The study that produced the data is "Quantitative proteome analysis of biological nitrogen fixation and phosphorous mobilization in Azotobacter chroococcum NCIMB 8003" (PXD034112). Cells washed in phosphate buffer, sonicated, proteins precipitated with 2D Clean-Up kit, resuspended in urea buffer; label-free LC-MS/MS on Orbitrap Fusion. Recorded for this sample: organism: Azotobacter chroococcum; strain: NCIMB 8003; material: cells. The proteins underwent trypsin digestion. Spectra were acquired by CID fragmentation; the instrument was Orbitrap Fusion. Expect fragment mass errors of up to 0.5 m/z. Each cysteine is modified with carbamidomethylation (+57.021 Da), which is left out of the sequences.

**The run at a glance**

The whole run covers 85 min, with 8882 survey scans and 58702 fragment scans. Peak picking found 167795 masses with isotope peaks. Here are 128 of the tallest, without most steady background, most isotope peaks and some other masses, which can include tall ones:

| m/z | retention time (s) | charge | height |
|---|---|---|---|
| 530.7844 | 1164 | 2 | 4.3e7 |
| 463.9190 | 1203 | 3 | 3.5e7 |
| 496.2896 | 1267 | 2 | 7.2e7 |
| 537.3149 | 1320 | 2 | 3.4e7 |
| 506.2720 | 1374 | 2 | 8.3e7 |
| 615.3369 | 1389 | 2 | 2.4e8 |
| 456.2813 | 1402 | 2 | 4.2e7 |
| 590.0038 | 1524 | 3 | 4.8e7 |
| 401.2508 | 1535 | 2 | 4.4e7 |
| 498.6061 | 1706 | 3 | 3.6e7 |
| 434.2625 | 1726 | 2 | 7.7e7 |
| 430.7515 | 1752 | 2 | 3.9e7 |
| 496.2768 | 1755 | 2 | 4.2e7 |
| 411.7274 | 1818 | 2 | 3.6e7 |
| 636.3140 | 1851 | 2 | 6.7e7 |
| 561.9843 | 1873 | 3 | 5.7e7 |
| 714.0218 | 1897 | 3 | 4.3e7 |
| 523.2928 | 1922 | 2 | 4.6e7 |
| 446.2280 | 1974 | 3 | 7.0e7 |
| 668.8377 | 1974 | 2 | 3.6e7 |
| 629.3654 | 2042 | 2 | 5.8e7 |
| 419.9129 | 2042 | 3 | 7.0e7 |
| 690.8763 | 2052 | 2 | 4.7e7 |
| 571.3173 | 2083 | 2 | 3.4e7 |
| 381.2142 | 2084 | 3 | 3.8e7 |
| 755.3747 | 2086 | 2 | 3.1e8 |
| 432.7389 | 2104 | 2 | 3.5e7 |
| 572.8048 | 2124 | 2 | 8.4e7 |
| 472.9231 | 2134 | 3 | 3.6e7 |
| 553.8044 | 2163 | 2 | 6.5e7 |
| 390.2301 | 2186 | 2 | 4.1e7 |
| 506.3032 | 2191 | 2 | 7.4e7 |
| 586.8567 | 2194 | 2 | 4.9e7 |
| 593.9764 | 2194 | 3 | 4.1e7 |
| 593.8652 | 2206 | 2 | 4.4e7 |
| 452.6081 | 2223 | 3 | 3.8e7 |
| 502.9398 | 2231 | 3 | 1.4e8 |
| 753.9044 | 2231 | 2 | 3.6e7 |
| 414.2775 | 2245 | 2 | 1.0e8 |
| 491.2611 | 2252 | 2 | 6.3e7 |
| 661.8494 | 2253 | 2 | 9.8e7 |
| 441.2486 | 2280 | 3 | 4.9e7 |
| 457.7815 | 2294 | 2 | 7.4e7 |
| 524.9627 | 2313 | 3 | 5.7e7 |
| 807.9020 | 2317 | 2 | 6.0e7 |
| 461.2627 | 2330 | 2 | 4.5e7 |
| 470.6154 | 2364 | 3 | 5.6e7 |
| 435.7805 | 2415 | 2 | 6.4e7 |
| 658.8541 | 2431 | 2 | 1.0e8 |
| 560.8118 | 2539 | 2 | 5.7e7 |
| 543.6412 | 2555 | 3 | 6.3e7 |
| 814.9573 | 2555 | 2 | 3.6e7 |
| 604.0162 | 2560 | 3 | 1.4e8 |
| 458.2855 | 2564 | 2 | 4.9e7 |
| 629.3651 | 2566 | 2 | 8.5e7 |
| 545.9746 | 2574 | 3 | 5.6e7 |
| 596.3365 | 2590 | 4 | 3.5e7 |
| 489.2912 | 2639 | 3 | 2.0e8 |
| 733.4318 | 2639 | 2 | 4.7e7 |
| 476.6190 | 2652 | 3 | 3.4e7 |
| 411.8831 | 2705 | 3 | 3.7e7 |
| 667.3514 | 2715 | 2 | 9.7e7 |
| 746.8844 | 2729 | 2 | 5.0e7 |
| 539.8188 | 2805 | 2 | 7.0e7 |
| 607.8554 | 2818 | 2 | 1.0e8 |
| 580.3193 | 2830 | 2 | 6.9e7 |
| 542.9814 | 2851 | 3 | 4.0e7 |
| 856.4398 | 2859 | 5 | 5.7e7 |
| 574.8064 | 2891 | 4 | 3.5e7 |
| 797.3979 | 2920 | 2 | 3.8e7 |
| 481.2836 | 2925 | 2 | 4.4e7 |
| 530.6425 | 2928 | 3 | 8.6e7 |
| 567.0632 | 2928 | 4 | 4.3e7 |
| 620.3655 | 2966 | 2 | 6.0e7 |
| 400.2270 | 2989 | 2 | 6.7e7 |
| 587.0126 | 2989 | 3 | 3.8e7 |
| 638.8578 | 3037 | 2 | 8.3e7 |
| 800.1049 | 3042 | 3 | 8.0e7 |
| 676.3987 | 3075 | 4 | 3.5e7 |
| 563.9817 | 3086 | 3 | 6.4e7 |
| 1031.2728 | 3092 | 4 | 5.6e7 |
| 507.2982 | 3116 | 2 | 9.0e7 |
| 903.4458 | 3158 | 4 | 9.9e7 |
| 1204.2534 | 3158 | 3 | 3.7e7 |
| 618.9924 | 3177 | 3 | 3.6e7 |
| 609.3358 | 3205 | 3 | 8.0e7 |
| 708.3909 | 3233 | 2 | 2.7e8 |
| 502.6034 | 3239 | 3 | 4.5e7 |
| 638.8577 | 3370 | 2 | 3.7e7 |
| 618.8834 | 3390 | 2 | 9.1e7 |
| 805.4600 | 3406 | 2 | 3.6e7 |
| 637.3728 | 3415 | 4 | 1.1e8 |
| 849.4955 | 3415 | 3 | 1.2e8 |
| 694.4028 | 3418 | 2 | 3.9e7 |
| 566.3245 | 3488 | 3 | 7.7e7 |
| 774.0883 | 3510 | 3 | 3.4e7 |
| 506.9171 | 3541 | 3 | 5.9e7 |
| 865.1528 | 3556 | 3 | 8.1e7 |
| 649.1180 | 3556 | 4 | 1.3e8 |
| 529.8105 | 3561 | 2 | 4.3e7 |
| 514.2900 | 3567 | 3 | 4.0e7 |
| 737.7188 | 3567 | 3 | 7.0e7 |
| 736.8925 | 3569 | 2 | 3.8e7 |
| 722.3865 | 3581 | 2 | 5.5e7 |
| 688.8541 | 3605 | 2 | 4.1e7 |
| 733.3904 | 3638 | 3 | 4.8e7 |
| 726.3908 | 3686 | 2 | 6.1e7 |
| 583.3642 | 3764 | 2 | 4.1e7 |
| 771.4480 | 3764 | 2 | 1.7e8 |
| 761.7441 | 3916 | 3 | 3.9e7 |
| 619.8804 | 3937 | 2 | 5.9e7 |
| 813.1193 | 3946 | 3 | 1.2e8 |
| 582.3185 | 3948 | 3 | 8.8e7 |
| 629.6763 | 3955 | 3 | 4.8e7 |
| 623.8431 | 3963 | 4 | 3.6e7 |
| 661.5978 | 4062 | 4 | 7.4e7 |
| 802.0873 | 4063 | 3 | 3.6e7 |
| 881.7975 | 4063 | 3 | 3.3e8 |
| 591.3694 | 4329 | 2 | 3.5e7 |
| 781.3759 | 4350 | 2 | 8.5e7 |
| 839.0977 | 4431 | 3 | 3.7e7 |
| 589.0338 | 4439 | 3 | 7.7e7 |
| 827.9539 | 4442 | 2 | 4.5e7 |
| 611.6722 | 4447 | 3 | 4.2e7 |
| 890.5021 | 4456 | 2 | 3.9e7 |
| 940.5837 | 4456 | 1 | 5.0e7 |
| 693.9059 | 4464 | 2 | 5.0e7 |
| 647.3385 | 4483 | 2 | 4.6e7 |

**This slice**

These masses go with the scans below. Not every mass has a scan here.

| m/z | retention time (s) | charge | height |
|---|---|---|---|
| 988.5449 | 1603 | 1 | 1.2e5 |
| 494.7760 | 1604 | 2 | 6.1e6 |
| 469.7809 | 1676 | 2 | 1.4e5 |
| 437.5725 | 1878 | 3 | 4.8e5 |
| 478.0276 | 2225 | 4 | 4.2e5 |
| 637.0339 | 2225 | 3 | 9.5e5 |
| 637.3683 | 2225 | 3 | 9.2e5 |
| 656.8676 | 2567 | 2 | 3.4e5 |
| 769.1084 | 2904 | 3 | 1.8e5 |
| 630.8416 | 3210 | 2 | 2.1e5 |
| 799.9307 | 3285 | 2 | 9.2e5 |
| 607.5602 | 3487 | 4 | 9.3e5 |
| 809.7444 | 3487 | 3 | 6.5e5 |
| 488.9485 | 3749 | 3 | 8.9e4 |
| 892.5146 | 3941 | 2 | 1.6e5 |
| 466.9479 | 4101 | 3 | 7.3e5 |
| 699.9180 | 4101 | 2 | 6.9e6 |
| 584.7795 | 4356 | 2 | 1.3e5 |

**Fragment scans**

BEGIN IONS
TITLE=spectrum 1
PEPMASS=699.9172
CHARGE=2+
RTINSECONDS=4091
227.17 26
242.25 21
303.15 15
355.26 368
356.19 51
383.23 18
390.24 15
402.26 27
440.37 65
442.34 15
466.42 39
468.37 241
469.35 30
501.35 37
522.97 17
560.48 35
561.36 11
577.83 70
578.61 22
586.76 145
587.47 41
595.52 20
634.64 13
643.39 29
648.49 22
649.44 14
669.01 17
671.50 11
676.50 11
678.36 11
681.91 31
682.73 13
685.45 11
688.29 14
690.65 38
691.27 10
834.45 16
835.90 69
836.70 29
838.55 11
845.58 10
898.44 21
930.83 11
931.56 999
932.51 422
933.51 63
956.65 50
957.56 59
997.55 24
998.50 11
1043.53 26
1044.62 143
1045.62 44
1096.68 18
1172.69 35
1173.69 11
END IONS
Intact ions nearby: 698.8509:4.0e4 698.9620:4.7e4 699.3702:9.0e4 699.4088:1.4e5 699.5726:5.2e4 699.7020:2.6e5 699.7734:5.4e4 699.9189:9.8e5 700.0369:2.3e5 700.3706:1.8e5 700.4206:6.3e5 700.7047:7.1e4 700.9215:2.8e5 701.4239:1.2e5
Assignment: LLQIPEGFVVQR - 99%
Explained peaks:
* 227.17 = b2
* 355.26 = b3
* 356.19 = b3 isotope
* 402.26 = y3
* 440.37 = a4
* 466.42 = y8++
* 468.37 = b4
* 469.35 = b4 isotope
* 501.35 = y4
* 577.83 = y10-H2O++
* 586.76 = y10++
* 643.39 = y11++
* 648.49 = y5
* 898.44 = b8
* 931.56 = y8
* 932.51 = y8 isotope
* 997.55 = b9
* 998.50 = b9 isotope
* 1044.62 = y9
* 1045.62 = y9 isotope
* 1096.68 = b10
* 1172.69 = y10
* 1173.69 = y10 isotope

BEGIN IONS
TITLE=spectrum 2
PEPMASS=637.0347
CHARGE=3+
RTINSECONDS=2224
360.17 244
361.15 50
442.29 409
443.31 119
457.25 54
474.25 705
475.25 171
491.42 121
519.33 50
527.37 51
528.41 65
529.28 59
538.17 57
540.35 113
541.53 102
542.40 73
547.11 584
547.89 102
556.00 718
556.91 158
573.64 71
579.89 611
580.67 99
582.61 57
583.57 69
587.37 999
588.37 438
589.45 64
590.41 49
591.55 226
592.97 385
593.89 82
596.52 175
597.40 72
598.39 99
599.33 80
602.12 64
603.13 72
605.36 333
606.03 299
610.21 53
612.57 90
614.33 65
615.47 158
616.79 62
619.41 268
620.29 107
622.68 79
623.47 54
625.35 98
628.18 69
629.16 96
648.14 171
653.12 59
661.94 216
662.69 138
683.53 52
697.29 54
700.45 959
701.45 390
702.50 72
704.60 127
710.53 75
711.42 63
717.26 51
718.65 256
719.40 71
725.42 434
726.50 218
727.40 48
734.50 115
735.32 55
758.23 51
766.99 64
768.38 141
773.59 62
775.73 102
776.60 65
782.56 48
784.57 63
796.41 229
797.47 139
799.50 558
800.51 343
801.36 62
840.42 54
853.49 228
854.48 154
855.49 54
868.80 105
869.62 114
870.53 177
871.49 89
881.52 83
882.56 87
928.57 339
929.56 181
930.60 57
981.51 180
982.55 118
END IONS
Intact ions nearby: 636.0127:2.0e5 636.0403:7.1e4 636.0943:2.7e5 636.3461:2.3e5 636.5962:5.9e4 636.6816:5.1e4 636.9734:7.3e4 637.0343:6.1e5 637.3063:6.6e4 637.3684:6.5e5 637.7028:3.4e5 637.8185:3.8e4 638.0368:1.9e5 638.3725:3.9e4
Assignment: ATLRPGEAGKEVLINGAGR - 99%
Explained peaks:
* 360.17 = y4
* 361.15 = y4 isotope
* 442.29 = b4
* 443.31 = b4 isotope
* 457.25 = y5-NH3
* 474.25 = y5
* 475.25 = y5 isotope
* 491.42 = b10++
* 556.00 = b11++
* 579.89 = y17+++
* 587.37 = y6
* 588.37 = y6 isotope
* 592.97 = y12++
* 596.52 = b12-H2O++ or b6
* 605.36 = b12++
* 661.94 = b13++
* 700.45 = y7
* 701.45 = y7 isotope
* 718.65 = b14++
* 725.42 = b7
* 726.50 = b7 isotope
* 734.50 = y15++
* 775.73 = b15++
* 796.41 = b8
* 797.47 = b8 isotope
* 799.50 = y8
* 800.51 = y8 isotope
* 853.49 = b9
* 854.48 = b9 isotope
* 928.57 = y9
* 929.56 = y9 isotope
* 981.51 = b10
* 982.55 = b10 isotope

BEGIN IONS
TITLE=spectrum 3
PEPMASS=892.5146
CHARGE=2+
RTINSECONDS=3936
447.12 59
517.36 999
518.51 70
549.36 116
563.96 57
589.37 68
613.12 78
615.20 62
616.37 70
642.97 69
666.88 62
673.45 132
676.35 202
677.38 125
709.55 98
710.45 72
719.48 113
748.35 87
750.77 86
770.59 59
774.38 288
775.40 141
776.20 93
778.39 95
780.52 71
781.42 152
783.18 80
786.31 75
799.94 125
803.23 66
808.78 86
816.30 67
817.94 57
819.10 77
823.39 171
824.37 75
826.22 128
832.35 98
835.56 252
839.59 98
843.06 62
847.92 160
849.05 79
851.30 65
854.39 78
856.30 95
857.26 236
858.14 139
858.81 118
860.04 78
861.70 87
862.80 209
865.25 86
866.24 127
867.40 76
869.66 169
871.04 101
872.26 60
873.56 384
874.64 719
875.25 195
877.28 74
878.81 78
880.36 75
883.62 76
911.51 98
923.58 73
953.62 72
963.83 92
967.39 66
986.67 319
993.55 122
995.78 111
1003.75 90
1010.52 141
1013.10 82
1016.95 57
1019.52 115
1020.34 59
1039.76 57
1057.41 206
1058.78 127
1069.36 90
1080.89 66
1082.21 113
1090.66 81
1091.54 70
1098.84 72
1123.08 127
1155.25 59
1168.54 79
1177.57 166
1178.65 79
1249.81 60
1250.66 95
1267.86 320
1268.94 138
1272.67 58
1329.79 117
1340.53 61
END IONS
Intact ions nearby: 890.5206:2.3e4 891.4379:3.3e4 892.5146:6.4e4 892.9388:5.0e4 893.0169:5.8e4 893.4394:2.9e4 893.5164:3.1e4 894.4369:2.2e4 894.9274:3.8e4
Assignment: ILVEGNTAIVTGVPCLK - 99%
Explained peaks:
* 517.36 = y4
* 518.51 = y4 isotope
* 616.37 = y5
* 673.45 = y6
* 709.55 = b7-H2O
* 774.38 = y7
* 775.40 = y7 isotope
* 780.52 = b8-H2O
* 781.42 = b8-NH3
* 873.56 = y8
* 911.51 = b9
* 986.67 = y9
* 993.55 = b10-NH3
* 1039.76 = y10-H2O
* 1249.81 = b13-H2O
* 1267.86 = b13
* 1268.94 = b13 isotope
* 1272.67 = y12
* 1329.79 = y13

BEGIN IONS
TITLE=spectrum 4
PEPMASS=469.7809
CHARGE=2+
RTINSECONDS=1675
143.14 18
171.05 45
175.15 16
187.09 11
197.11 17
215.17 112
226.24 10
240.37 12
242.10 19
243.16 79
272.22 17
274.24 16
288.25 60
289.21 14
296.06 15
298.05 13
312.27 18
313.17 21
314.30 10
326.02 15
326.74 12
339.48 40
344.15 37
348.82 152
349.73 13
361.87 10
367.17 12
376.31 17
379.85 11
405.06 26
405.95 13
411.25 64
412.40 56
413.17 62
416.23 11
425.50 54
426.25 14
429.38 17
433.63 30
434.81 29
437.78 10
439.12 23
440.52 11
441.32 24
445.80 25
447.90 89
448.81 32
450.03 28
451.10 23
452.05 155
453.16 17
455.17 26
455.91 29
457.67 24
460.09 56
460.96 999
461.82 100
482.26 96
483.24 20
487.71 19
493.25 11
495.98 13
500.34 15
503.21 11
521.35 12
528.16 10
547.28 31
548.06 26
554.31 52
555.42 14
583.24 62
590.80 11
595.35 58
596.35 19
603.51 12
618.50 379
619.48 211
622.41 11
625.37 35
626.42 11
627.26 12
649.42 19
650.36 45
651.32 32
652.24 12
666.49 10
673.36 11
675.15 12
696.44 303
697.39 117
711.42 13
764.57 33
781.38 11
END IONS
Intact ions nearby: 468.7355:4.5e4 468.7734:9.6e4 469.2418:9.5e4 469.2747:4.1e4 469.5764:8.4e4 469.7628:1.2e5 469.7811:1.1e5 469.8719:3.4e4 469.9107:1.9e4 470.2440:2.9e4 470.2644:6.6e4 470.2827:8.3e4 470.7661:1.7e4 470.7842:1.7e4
Assignment: LETLAHVR - 99%
Explained peaks:
* 215.17 = a2
* 243.16 = b2
* 344.15 = b3
* 348.82 = y6++
* 411.25 = y3
* 460.96 = prec-H2O++
* 482.26 = y4
* 483.24 = y4 isotope
* 595.35 = y5
* 596.35 = y5 isotope
* 696.44 = y6
* 697.39 = y6 isotope
* 764.57 = b7

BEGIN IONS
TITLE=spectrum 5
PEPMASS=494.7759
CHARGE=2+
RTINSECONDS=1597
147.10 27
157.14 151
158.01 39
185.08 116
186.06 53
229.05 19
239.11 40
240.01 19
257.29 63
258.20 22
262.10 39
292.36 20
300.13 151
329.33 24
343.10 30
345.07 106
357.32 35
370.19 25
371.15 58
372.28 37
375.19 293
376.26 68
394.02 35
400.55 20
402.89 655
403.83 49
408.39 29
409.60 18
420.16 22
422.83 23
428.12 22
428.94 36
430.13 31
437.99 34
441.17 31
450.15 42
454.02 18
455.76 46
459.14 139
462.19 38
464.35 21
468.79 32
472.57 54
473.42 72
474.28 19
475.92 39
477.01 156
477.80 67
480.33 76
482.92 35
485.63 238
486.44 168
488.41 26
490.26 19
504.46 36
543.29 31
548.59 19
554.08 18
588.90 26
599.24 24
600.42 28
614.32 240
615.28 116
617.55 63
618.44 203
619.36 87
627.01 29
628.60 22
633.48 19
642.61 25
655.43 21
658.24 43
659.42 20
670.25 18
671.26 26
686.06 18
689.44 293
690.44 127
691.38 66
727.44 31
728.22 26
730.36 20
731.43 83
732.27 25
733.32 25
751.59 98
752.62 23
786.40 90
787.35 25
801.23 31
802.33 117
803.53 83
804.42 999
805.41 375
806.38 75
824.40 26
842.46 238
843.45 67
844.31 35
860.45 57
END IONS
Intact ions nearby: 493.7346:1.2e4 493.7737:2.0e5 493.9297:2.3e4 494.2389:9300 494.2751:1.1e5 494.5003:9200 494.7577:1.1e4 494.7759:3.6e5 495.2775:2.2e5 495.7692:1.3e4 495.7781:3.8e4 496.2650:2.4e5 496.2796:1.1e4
Assignment: AIDAKDLDK - 99%
Explained peaks:
* 147.10 = y1
* 157.14 = a2
* 185.08 = b2
* 262.10 = y2
* 300.13 = b3
* 371.15 = b4
* 375.19 = y3
* 376.26 = y3 isotope
* 402.89 = y7++
* 485.63 = prec-H2O++
* 600.42 = y5-H2O
* 614.32 = b6
* 615.28 = b6 isotope
* 618.44 = y5
* 619.36 = y5 isotope
* 689.44 = y6
* 690.44 = y6 isotope
* 727.44 = b7
* 786.40 = y7-H2O
* 804.42 = y7
* 805.41 = y7 isotope
* 824.40 = b8-H2O
* 842.46 = b8
* 843.45 = b8 isotope

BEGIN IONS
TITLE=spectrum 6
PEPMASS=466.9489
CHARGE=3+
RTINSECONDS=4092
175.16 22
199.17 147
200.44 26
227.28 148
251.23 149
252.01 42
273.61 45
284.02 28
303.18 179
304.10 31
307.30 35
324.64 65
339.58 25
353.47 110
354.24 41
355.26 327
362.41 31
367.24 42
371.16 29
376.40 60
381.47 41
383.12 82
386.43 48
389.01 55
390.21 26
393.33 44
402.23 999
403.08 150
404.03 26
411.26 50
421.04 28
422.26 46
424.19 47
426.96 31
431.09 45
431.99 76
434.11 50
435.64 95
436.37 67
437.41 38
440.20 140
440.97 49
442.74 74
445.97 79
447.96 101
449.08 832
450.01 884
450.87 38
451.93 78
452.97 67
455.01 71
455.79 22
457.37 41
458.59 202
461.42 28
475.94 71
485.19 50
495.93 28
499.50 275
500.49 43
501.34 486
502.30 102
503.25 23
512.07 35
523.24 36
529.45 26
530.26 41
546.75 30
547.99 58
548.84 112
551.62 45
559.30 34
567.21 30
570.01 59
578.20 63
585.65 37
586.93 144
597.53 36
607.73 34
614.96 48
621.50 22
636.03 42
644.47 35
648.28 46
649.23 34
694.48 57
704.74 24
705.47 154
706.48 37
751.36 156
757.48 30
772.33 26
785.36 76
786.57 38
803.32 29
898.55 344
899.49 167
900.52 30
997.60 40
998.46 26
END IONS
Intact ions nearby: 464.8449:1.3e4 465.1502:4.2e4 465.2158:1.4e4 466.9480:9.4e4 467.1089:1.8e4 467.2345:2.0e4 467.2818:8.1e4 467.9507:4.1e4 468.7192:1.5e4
Same neutral mass as scan 1, at another charge and at about the same time. Shared peaks include scan 1's b2, b3, b8, b9, y3, y4 and y10++.
Assignment: LLQIPEGFVVQR - 99%
Explained peaks:
* 175.16 = y1
* 199.17 = a2
* 227.28 = b2
* 251.23 = y4++
* 303.18 = y2
* 353.47 = y6++
* 355.26 = b3
* 402.23 = y3
* 403.08 = y3 isotope
* 450.01 = b8++
* 499.50 = b9++
* 501.34 = y4
* 502.30 = y4 isotope
* 548.84 = b10++
* 586.93 = y10++
* 694.48 = b6
* 705.47 = y6
* 706.48 = y6 isotope
* 751.36 = b7
* 898.55 = b8
* 899.49 = b8 isotope
* 997.60 = b9
* 998.46 = b9 isotope

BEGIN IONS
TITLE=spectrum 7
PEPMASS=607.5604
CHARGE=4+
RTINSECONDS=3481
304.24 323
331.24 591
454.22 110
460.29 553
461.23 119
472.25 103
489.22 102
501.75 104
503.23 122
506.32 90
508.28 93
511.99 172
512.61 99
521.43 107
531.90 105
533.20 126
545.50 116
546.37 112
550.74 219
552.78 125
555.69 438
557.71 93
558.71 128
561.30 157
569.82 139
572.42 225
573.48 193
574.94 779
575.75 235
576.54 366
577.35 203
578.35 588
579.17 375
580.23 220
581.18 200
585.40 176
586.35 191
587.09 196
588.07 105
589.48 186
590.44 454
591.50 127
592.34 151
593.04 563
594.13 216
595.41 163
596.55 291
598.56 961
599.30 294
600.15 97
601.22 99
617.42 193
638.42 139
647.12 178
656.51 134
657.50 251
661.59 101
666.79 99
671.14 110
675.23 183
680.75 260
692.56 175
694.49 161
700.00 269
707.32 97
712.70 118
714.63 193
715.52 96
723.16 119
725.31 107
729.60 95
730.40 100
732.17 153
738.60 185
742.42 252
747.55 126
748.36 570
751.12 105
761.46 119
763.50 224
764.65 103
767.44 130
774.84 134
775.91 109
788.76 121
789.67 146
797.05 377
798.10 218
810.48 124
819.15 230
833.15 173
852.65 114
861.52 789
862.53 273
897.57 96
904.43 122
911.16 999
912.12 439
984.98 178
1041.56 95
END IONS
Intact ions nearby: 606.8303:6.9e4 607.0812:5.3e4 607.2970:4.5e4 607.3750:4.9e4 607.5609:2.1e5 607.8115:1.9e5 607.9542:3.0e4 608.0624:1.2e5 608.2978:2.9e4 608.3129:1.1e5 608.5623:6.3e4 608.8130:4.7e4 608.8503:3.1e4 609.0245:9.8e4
Assignment: DATTHVLTHSLHYGMGVFEGVR - 99%
Explained peaks:
* 331.24 = y3
* 460.29 = y4
* 461.23 = y4 isotope
* 555.69 = b15+++
* 574.94 = b16+++
* 657.50 = b12++
* 763.50 = y7
* 764.65 = y7 isotope
* 767.44 = b14++
* 833.15 = b15++
* 861.52 = b16++
* 911.16 = b17++

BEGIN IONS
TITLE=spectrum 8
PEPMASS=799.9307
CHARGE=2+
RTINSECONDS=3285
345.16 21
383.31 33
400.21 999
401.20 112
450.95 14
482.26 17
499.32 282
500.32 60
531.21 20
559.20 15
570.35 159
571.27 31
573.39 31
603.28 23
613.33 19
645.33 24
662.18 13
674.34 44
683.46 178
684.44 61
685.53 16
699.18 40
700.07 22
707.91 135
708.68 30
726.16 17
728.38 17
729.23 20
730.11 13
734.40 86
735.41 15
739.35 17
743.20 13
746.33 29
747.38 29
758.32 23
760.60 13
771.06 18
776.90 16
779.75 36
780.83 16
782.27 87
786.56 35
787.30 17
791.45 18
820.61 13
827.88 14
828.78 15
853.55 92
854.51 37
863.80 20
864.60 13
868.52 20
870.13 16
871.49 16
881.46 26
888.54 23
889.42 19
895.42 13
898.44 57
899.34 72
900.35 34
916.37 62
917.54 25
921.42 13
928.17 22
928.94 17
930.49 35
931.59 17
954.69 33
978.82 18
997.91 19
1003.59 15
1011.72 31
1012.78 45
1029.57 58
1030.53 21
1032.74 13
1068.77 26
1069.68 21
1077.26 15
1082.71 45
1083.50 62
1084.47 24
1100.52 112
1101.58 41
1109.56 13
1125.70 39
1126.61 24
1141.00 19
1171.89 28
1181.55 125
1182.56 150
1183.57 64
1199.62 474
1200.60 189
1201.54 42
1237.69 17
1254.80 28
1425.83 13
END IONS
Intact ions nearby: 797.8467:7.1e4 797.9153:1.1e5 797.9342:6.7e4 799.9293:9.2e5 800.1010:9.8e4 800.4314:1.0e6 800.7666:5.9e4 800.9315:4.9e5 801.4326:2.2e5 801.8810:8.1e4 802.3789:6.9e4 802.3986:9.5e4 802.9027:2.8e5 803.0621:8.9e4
Assignment: AICEGNTGILAVPGAR - 99%
Explained peaks:
* 345.16 = b3
* 383.31 = y4-NH3
* 400.21 = y4
* 401.20 = y4 isotope
* 499.32 = y5
* 500.32 = y5 isotope
* 531.21 = b5
* 570.35 = y6
* 571.27 = y6 isotope
* 645.33 = b6
* 683.46 = y7
* 684.44 = y7 isotope
* 707.91 = y14++
* 746.33 = b7
* 853.55 = y9
* 854.51 = y9 isotope
* 898.44 = b9-H2O
* 899.34 = b9-NH3
* 900.35 = b9-NH3 isotope
* 916.37 = b9
* 917.54 = b9 isotope
* 954.69 = y10
* 1029.57 = b10
* 1030.53 = b10 isotope
* 1068.77 = y11
* 1069.68 = y11 isotope
* 1083.50 = b11-NH3
* 1084.47 = b11-NH3 isotope
* 1100.52 = b11
* 1101.58 = b11 isotope
* 1125.70 = y12
* 1126.61 = y12 isotope
* 1181.55 = b12-H2O
* 1182.56 = b12-NH3
* 1183.57 = b12-NH3 isotope
* 1199.62 = b12
* 1200.60 = b12 isotope
* 1254.80 = y13

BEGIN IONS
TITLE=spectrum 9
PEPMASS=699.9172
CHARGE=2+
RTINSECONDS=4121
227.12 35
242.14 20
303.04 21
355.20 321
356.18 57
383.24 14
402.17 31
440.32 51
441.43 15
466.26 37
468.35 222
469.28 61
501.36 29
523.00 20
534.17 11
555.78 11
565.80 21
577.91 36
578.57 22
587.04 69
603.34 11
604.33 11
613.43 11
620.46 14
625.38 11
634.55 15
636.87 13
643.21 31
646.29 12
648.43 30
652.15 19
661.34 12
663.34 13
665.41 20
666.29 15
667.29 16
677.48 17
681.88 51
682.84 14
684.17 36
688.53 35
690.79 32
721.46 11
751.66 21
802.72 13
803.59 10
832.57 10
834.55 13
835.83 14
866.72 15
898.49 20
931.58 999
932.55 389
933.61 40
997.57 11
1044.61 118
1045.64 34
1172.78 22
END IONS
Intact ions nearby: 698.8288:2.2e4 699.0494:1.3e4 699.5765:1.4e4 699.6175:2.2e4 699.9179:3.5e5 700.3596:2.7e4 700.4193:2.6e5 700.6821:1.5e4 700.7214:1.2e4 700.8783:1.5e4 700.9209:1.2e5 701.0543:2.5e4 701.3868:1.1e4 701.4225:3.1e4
Same precursor as scan 1. The peaks in common include scan 1's y3, y4, y5, y8, y8++, y9, y10 and y10++.
Assignment: LLQIPEGFVVQR - 99%
Explained peaks:
* 227.12 = b2
* 303.04 = y2
* 355.20 = b3
* 356.18 = b3 isotope
* 402.17 = y3
* 440.32 = a4
* 466.26 = y8++
* 468.35 = b4
* 469.28 = b4 isotope
* 501.36 = y4
* 523.00 = y9++
* 577.91 = y10-H2O++
* 587.04 = y10++
* 648.43 = y5
* 688.53 = y6-NH3
* 751.66 = b7
* 898.49 = b8
* 931.58 = y8
* 932.55 = y8 isotope
* 1044.61 = y9
* 1045.64 = y9 isotope
* 1172.78 = y10

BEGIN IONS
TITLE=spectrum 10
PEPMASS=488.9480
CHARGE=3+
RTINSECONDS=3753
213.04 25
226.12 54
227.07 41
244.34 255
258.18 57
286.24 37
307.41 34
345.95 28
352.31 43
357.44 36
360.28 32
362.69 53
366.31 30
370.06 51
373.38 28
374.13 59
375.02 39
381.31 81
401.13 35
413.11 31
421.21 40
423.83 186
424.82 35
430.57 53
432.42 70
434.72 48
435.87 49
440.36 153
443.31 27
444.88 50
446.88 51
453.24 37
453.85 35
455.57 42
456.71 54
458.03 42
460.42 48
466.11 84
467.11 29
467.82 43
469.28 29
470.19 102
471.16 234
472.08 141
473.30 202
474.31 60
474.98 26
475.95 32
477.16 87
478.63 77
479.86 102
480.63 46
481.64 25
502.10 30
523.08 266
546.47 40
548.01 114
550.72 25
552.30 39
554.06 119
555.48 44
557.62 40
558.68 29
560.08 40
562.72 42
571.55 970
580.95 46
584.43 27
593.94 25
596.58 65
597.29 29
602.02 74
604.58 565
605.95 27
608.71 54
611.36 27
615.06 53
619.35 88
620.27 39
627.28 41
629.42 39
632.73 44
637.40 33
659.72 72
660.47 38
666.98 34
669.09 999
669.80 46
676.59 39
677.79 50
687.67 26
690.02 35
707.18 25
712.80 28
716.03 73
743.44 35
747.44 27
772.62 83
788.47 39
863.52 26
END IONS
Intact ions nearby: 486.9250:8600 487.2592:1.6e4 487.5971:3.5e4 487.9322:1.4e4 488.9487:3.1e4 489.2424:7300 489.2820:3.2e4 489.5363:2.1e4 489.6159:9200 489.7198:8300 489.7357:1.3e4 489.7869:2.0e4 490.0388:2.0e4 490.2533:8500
Assignment: GAEYVVDFLPKVK - 99%
Explained peaks:
* 258.18 = b3
* 421.21 = b4
* 423.83 = y7++
* 470.19 = y12+++
* 471.16 = y4
* 473.30 = y8++
* 523.08 = y9++
* 584.43 = y5
* 604.58 = y10++
* 619.35 = b6
* 620.27 = b6 isotope
* 669.09 = y11++

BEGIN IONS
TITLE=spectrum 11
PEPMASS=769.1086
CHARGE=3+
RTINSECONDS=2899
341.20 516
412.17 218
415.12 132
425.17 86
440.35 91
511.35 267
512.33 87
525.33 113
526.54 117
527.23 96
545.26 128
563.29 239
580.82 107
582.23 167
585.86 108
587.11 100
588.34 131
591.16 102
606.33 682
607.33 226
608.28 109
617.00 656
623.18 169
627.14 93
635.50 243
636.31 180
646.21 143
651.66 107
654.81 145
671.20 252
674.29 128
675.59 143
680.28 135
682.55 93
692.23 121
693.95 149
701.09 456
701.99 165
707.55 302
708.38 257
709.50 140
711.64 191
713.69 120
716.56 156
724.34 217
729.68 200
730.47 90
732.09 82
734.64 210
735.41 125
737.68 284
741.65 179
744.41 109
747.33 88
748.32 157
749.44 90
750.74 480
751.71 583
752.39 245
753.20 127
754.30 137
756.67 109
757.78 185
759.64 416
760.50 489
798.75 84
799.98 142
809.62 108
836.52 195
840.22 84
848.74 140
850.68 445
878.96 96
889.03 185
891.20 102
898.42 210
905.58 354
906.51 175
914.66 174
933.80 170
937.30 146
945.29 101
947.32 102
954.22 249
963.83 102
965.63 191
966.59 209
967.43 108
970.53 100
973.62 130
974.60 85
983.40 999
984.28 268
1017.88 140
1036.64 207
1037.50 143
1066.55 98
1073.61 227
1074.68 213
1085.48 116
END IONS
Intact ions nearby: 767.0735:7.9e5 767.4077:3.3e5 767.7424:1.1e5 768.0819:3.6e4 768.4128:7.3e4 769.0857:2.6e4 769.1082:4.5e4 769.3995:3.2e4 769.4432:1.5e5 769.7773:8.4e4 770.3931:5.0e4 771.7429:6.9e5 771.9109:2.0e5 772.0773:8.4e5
Assignment: unassigned

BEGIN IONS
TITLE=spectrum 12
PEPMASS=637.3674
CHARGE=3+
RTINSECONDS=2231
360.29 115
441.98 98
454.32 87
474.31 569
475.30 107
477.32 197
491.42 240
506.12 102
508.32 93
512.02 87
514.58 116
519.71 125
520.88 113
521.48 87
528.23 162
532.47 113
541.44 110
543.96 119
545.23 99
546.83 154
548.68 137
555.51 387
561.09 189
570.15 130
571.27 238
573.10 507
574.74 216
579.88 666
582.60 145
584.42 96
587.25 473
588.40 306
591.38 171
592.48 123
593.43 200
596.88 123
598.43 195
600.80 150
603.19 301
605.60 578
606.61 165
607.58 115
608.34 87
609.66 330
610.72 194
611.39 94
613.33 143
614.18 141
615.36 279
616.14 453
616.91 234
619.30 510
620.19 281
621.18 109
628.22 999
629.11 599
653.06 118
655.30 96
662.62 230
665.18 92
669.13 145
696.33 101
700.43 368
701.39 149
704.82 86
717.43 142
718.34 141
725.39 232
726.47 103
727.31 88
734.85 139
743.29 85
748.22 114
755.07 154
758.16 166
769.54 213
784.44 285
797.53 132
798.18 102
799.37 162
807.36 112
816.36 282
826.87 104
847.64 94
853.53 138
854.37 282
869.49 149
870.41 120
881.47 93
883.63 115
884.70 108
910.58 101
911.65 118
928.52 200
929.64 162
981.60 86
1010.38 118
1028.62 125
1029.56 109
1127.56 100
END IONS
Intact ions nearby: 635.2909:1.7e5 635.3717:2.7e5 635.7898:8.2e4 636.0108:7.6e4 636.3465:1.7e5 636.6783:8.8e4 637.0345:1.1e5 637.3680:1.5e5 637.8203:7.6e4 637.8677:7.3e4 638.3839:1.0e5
Assignment: ATLRPGEAGKEVLINGAGR as its M+1 isotope - 99%
Explained peaks:
* 360.29 = y4
* 474.31 = y5
* 475.30 = y5 isotope
* 491.42 = b10++
* 579.88 = y17+++
* 587.25 = y6
* 605.60 = b12++
* 700.43 = y7
* 701.39 = y7 isotope
* 725.39 = b7
* 726.47 = b7 isotope
* 799.37 = y8
* 853.53 = b9
* 928.52 = y9
* 981.60 = b10

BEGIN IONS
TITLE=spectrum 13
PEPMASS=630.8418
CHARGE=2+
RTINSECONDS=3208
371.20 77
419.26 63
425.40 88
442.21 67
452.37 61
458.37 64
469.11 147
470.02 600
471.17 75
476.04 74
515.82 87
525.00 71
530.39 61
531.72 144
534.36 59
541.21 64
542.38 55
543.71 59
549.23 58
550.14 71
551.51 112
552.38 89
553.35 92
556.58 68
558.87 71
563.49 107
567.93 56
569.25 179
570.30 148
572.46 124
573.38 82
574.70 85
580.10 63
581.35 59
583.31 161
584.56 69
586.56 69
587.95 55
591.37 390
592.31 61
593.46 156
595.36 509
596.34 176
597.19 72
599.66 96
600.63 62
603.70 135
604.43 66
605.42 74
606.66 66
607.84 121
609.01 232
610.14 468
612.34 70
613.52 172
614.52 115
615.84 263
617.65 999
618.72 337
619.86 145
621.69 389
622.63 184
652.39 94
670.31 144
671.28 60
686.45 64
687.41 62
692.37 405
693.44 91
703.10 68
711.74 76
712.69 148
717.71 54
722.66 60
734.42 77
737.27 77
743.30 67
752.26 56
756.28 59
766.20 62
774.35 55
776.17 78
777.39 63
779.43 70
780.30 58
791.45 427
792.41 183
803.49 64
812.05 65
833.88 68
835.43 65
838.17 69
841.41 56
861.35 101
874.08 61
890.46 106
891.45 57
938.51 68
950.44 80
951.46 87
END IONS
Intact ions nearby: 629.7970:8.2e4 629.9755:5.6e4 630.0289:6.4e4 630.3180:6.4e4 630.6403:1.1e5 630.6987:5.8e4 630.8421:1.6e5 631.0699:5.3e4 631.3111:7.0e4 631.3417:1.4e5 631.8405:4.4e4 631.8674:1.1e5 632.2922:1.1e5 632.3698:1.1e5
Assignment: LGEAVVTGDFPR - 99%
Explained peaks:
* 371.20 = b4
* 419.26 = y3
* 442.21 = a5
* 470.02 = b5
* 471.17 = b5 isotope
* 534.36 = y4
* 569.25 = b6
* 591.37 = y5
* 592.31 = y5 isotope
* 621.69 = prec-H2O++
* 652.39 = b7-H2O
* 670.31 = b7
* 671.28 = b7 isotope
* 692.37 = y6
* 693.44 = y6 isotope
* 791.45 = y7
* 792.41 = y7 isotope
* 890.46 = y8
* 891.45 = y8 isotope

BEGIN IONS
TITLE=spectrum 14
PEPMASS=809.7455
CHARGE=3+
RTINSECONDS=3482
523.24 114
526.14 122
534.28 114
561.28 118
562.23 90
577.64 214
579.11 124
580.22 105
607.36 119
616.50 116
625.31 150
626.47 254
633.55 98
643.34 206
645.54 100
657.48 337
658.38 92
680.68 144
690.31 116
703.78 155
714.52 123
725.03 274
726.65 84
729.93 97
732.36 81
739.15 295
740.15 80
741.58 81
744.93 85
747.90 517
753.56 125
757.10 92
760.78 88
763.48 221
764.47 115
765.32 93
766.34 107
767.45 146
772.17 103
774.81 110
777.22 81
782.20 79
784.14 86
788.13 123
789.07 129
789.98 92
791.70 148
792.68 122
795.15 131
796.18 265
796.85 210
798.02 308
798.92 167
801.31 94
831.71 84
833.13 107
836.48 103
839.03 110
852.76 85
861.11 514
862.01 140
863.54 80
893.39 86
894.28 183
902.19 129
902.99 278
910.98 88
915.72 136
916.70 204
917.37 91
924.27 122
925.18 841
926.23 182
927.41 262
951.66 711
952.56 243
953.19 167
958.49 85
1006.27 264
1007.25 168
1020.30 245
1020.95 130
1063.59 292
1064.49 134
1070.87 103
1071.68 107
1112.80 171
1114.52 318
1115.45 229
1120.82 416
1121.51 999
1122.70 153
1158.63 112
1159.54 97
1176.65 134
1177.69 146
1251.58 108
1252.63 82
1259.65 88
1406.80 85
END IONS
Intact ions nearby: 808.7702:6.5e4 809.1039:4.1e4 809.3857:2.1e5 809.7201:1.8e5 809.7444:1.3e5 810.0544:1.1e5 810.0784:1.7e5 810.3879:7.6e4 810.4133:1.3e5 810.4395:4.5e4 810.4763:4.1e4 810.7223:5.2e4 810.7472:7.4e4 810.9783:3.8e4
Same neutral mass as scan 7, in a different charge state and at about the same time. The peaks in common include that scan's b12++, b14++, b15++, b17++ and y7.
Assignment: DATTHVLTHSLHYGMGVFEGVR - 99%
Explained peaks:
* 526.14 = b5
* 607.36 = y5
* 625.31 = b6
* 626.47 = y11++
* 657.48 = b12++
* 726.65 = y13++
* 739.15 = b13++
* 747.90 = y20+++
* 763.48 = y7
* 764.47 = y7 isotope
* 767.45 = b14++
* 795.15 = y14++
* 833.13 = b15++
* 902.19 = y16++ or b17-H2O++
* 910.98 = b17++
* 951.66 = y9 or y17++
* 958.49 = b9-H2O
* 1020.30 = y18++
* 1063.59 = b10
* 1064.49 = b10 isotope
* 1070.87 = y19++
* 1114.52 = y10
* 1115.45 = y10 isotope
* 1121.51 = y20++
* 1176.65 = b11
* 1251.58 = y11
* 1252.63 = y11 isotope

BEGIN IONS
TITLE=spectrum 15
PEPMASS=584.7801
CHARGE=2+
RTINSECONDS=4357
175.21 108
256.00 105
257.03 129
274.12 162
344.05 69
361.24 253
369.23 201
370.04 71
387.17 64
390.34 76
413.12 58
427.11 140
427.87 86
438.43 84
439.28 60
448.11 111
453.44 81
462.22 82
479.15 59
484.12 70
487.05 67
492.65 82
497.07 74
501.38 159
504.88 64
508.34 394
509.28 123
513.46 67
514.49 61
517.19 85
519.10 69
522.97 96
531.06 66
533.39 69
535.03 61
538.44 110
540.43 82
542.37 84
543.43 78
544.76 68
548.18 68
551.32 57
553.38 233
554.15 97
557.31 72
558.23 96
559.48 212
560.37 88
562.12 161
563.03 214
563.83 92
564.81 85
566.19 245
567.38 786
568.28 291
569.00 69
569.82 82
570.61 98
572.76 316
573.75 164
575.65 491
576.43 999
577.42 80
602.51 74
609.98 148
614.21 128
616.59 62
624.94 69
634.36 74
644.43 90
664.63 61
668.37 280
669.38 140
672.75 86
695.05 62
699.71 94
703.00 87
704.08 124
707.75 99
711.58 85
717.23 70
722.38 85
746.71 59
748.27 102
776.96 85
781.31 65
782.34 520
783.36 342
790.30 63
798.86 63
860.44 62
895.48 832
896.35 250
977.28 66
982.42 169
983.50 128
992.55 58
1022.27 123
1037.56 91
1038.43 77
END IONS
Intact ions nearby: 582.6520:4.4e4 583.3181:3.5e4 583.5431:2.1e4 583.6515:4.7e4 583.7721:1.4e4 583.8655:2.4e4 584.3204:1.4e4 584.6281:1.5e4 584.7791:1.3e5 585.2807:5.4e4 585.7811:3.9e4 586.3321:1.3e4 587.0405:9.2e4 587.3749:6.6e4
Assignment: WSLNCFWR - 99%
Explained peaks:
* 175.21 = y1
* 274.12 = b2
* 361.24 = y2
* 369.23 = b3-H2O
* 370.04 = b3-H2O isotope
* 387.17 = b3
* 501.38 = b4
* 508.34 = y3
* 509.28 = y3 isotope
* 575.65 = prec-H2O++
* 668.37 = y4
* 669.38 = y4 isotope
* 782.34 = y5
* 783.36 = y5 isotope
* 790.30 = b6-H2O
* 895.48 = y6
* 896.35 = y6 isotope
* 982.42 = y7
* 983.50 = y7 isotope

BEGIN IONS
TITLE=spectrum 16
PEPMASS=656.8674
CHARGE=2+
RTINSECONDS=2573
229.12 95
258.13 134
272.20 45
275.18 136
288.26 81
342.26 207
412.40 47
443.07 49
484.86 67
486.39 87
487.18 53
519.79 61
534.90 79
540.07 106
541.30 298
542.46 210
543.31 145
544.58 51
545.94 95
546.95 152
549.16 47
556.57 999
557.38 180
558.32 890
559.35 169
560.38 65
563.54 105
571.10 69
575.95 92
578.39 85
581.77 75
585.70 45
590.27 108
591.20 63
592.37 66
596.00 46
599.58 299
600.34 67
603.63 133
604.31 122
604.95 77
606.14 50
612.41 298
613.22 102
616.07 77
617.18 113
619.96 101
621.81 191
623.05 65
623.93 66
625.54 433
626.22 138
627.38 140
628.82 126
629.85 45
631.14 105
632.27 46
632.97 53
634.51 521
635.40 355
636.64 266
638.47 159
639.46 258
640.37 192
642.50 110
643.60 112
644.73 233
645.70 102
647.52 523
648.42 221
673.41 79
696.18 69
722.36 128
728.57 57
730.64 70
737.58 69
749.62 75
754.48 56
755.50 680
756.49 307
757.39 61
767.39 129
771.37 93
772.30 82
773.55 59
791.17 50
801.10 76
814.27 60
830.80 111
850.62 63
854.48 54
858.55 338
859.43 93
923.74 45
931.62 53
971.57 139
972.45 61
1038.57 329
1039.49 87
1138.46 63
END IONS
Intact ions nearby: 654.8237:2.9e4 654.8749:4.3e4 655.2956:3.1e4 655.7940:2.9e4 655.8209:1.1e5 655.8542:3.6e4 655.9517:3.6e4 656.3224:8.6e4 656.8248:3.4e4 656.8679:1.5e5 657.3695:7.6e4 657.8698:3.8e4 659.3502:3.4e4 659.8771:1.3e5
Assignment: DLLLGKDPADQK - 99%
Explained peaks:
* 229.12 = b2
* 275.18 = y2
* 342.26 = b3
* 486.39 = y9++
* 541.30 = y5-NH3
* 558.32 = y5
* 559.35 = y5 isotope
* 599.58 = y11++
* 612.41 = a6
* 647.52 = prec-H2O++
* 673.41 = y6
* 755.50 = b7
* 756.49 = b7 isotope
* 858.55 = y8
* 859.43 = y8 isotope
* 971.57 = y9
* 972.45 = y9 isotope
* 1038.57 = b10
* 1039.49 = b10 isotope

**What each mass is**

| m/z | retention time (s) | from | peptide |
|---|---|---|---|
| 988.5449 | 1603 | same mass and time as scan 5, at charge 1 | AIDAKDLDK |
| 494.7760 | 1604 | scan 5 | AIDAKDLDK |
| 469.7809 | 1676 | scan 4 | LETLAHVR |
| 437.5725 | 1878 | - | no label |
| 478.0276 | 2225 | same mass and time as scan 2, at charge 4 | ATLRPGEAGKEVLINGAGR |
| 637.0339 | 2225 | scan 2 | ATLRPGEAGKEVLINGAGR |
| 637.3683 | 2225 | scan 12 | ATLRPGEAGKEVLINGAGR as its M+1 isotope |
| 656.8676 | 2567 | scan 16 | DLLLGKDPADQK |
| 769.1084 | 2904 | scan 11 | no label |
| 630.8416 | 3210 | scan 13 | LGEAVVTGDFPR |
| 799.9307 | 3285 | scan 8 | AICEGNTGILAVPGAR |
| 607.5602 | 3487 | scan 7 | DATTHVLTHSLHYGMGVFEGVR |
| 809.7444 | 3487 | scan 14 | DATTHVLTHSLHYGMGVFEGVR |
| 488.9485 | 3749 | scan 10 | GAEYVVDFLPKVK |
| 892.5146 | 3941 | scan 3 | ILVEGNTAIVTGVPCLK |
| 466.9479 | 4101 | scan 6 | LLQIPEGFVVQR |
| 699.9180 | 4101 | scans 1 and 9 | LLQIPEGFVVQR |
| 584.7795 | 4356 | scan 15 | WSLNCFWR |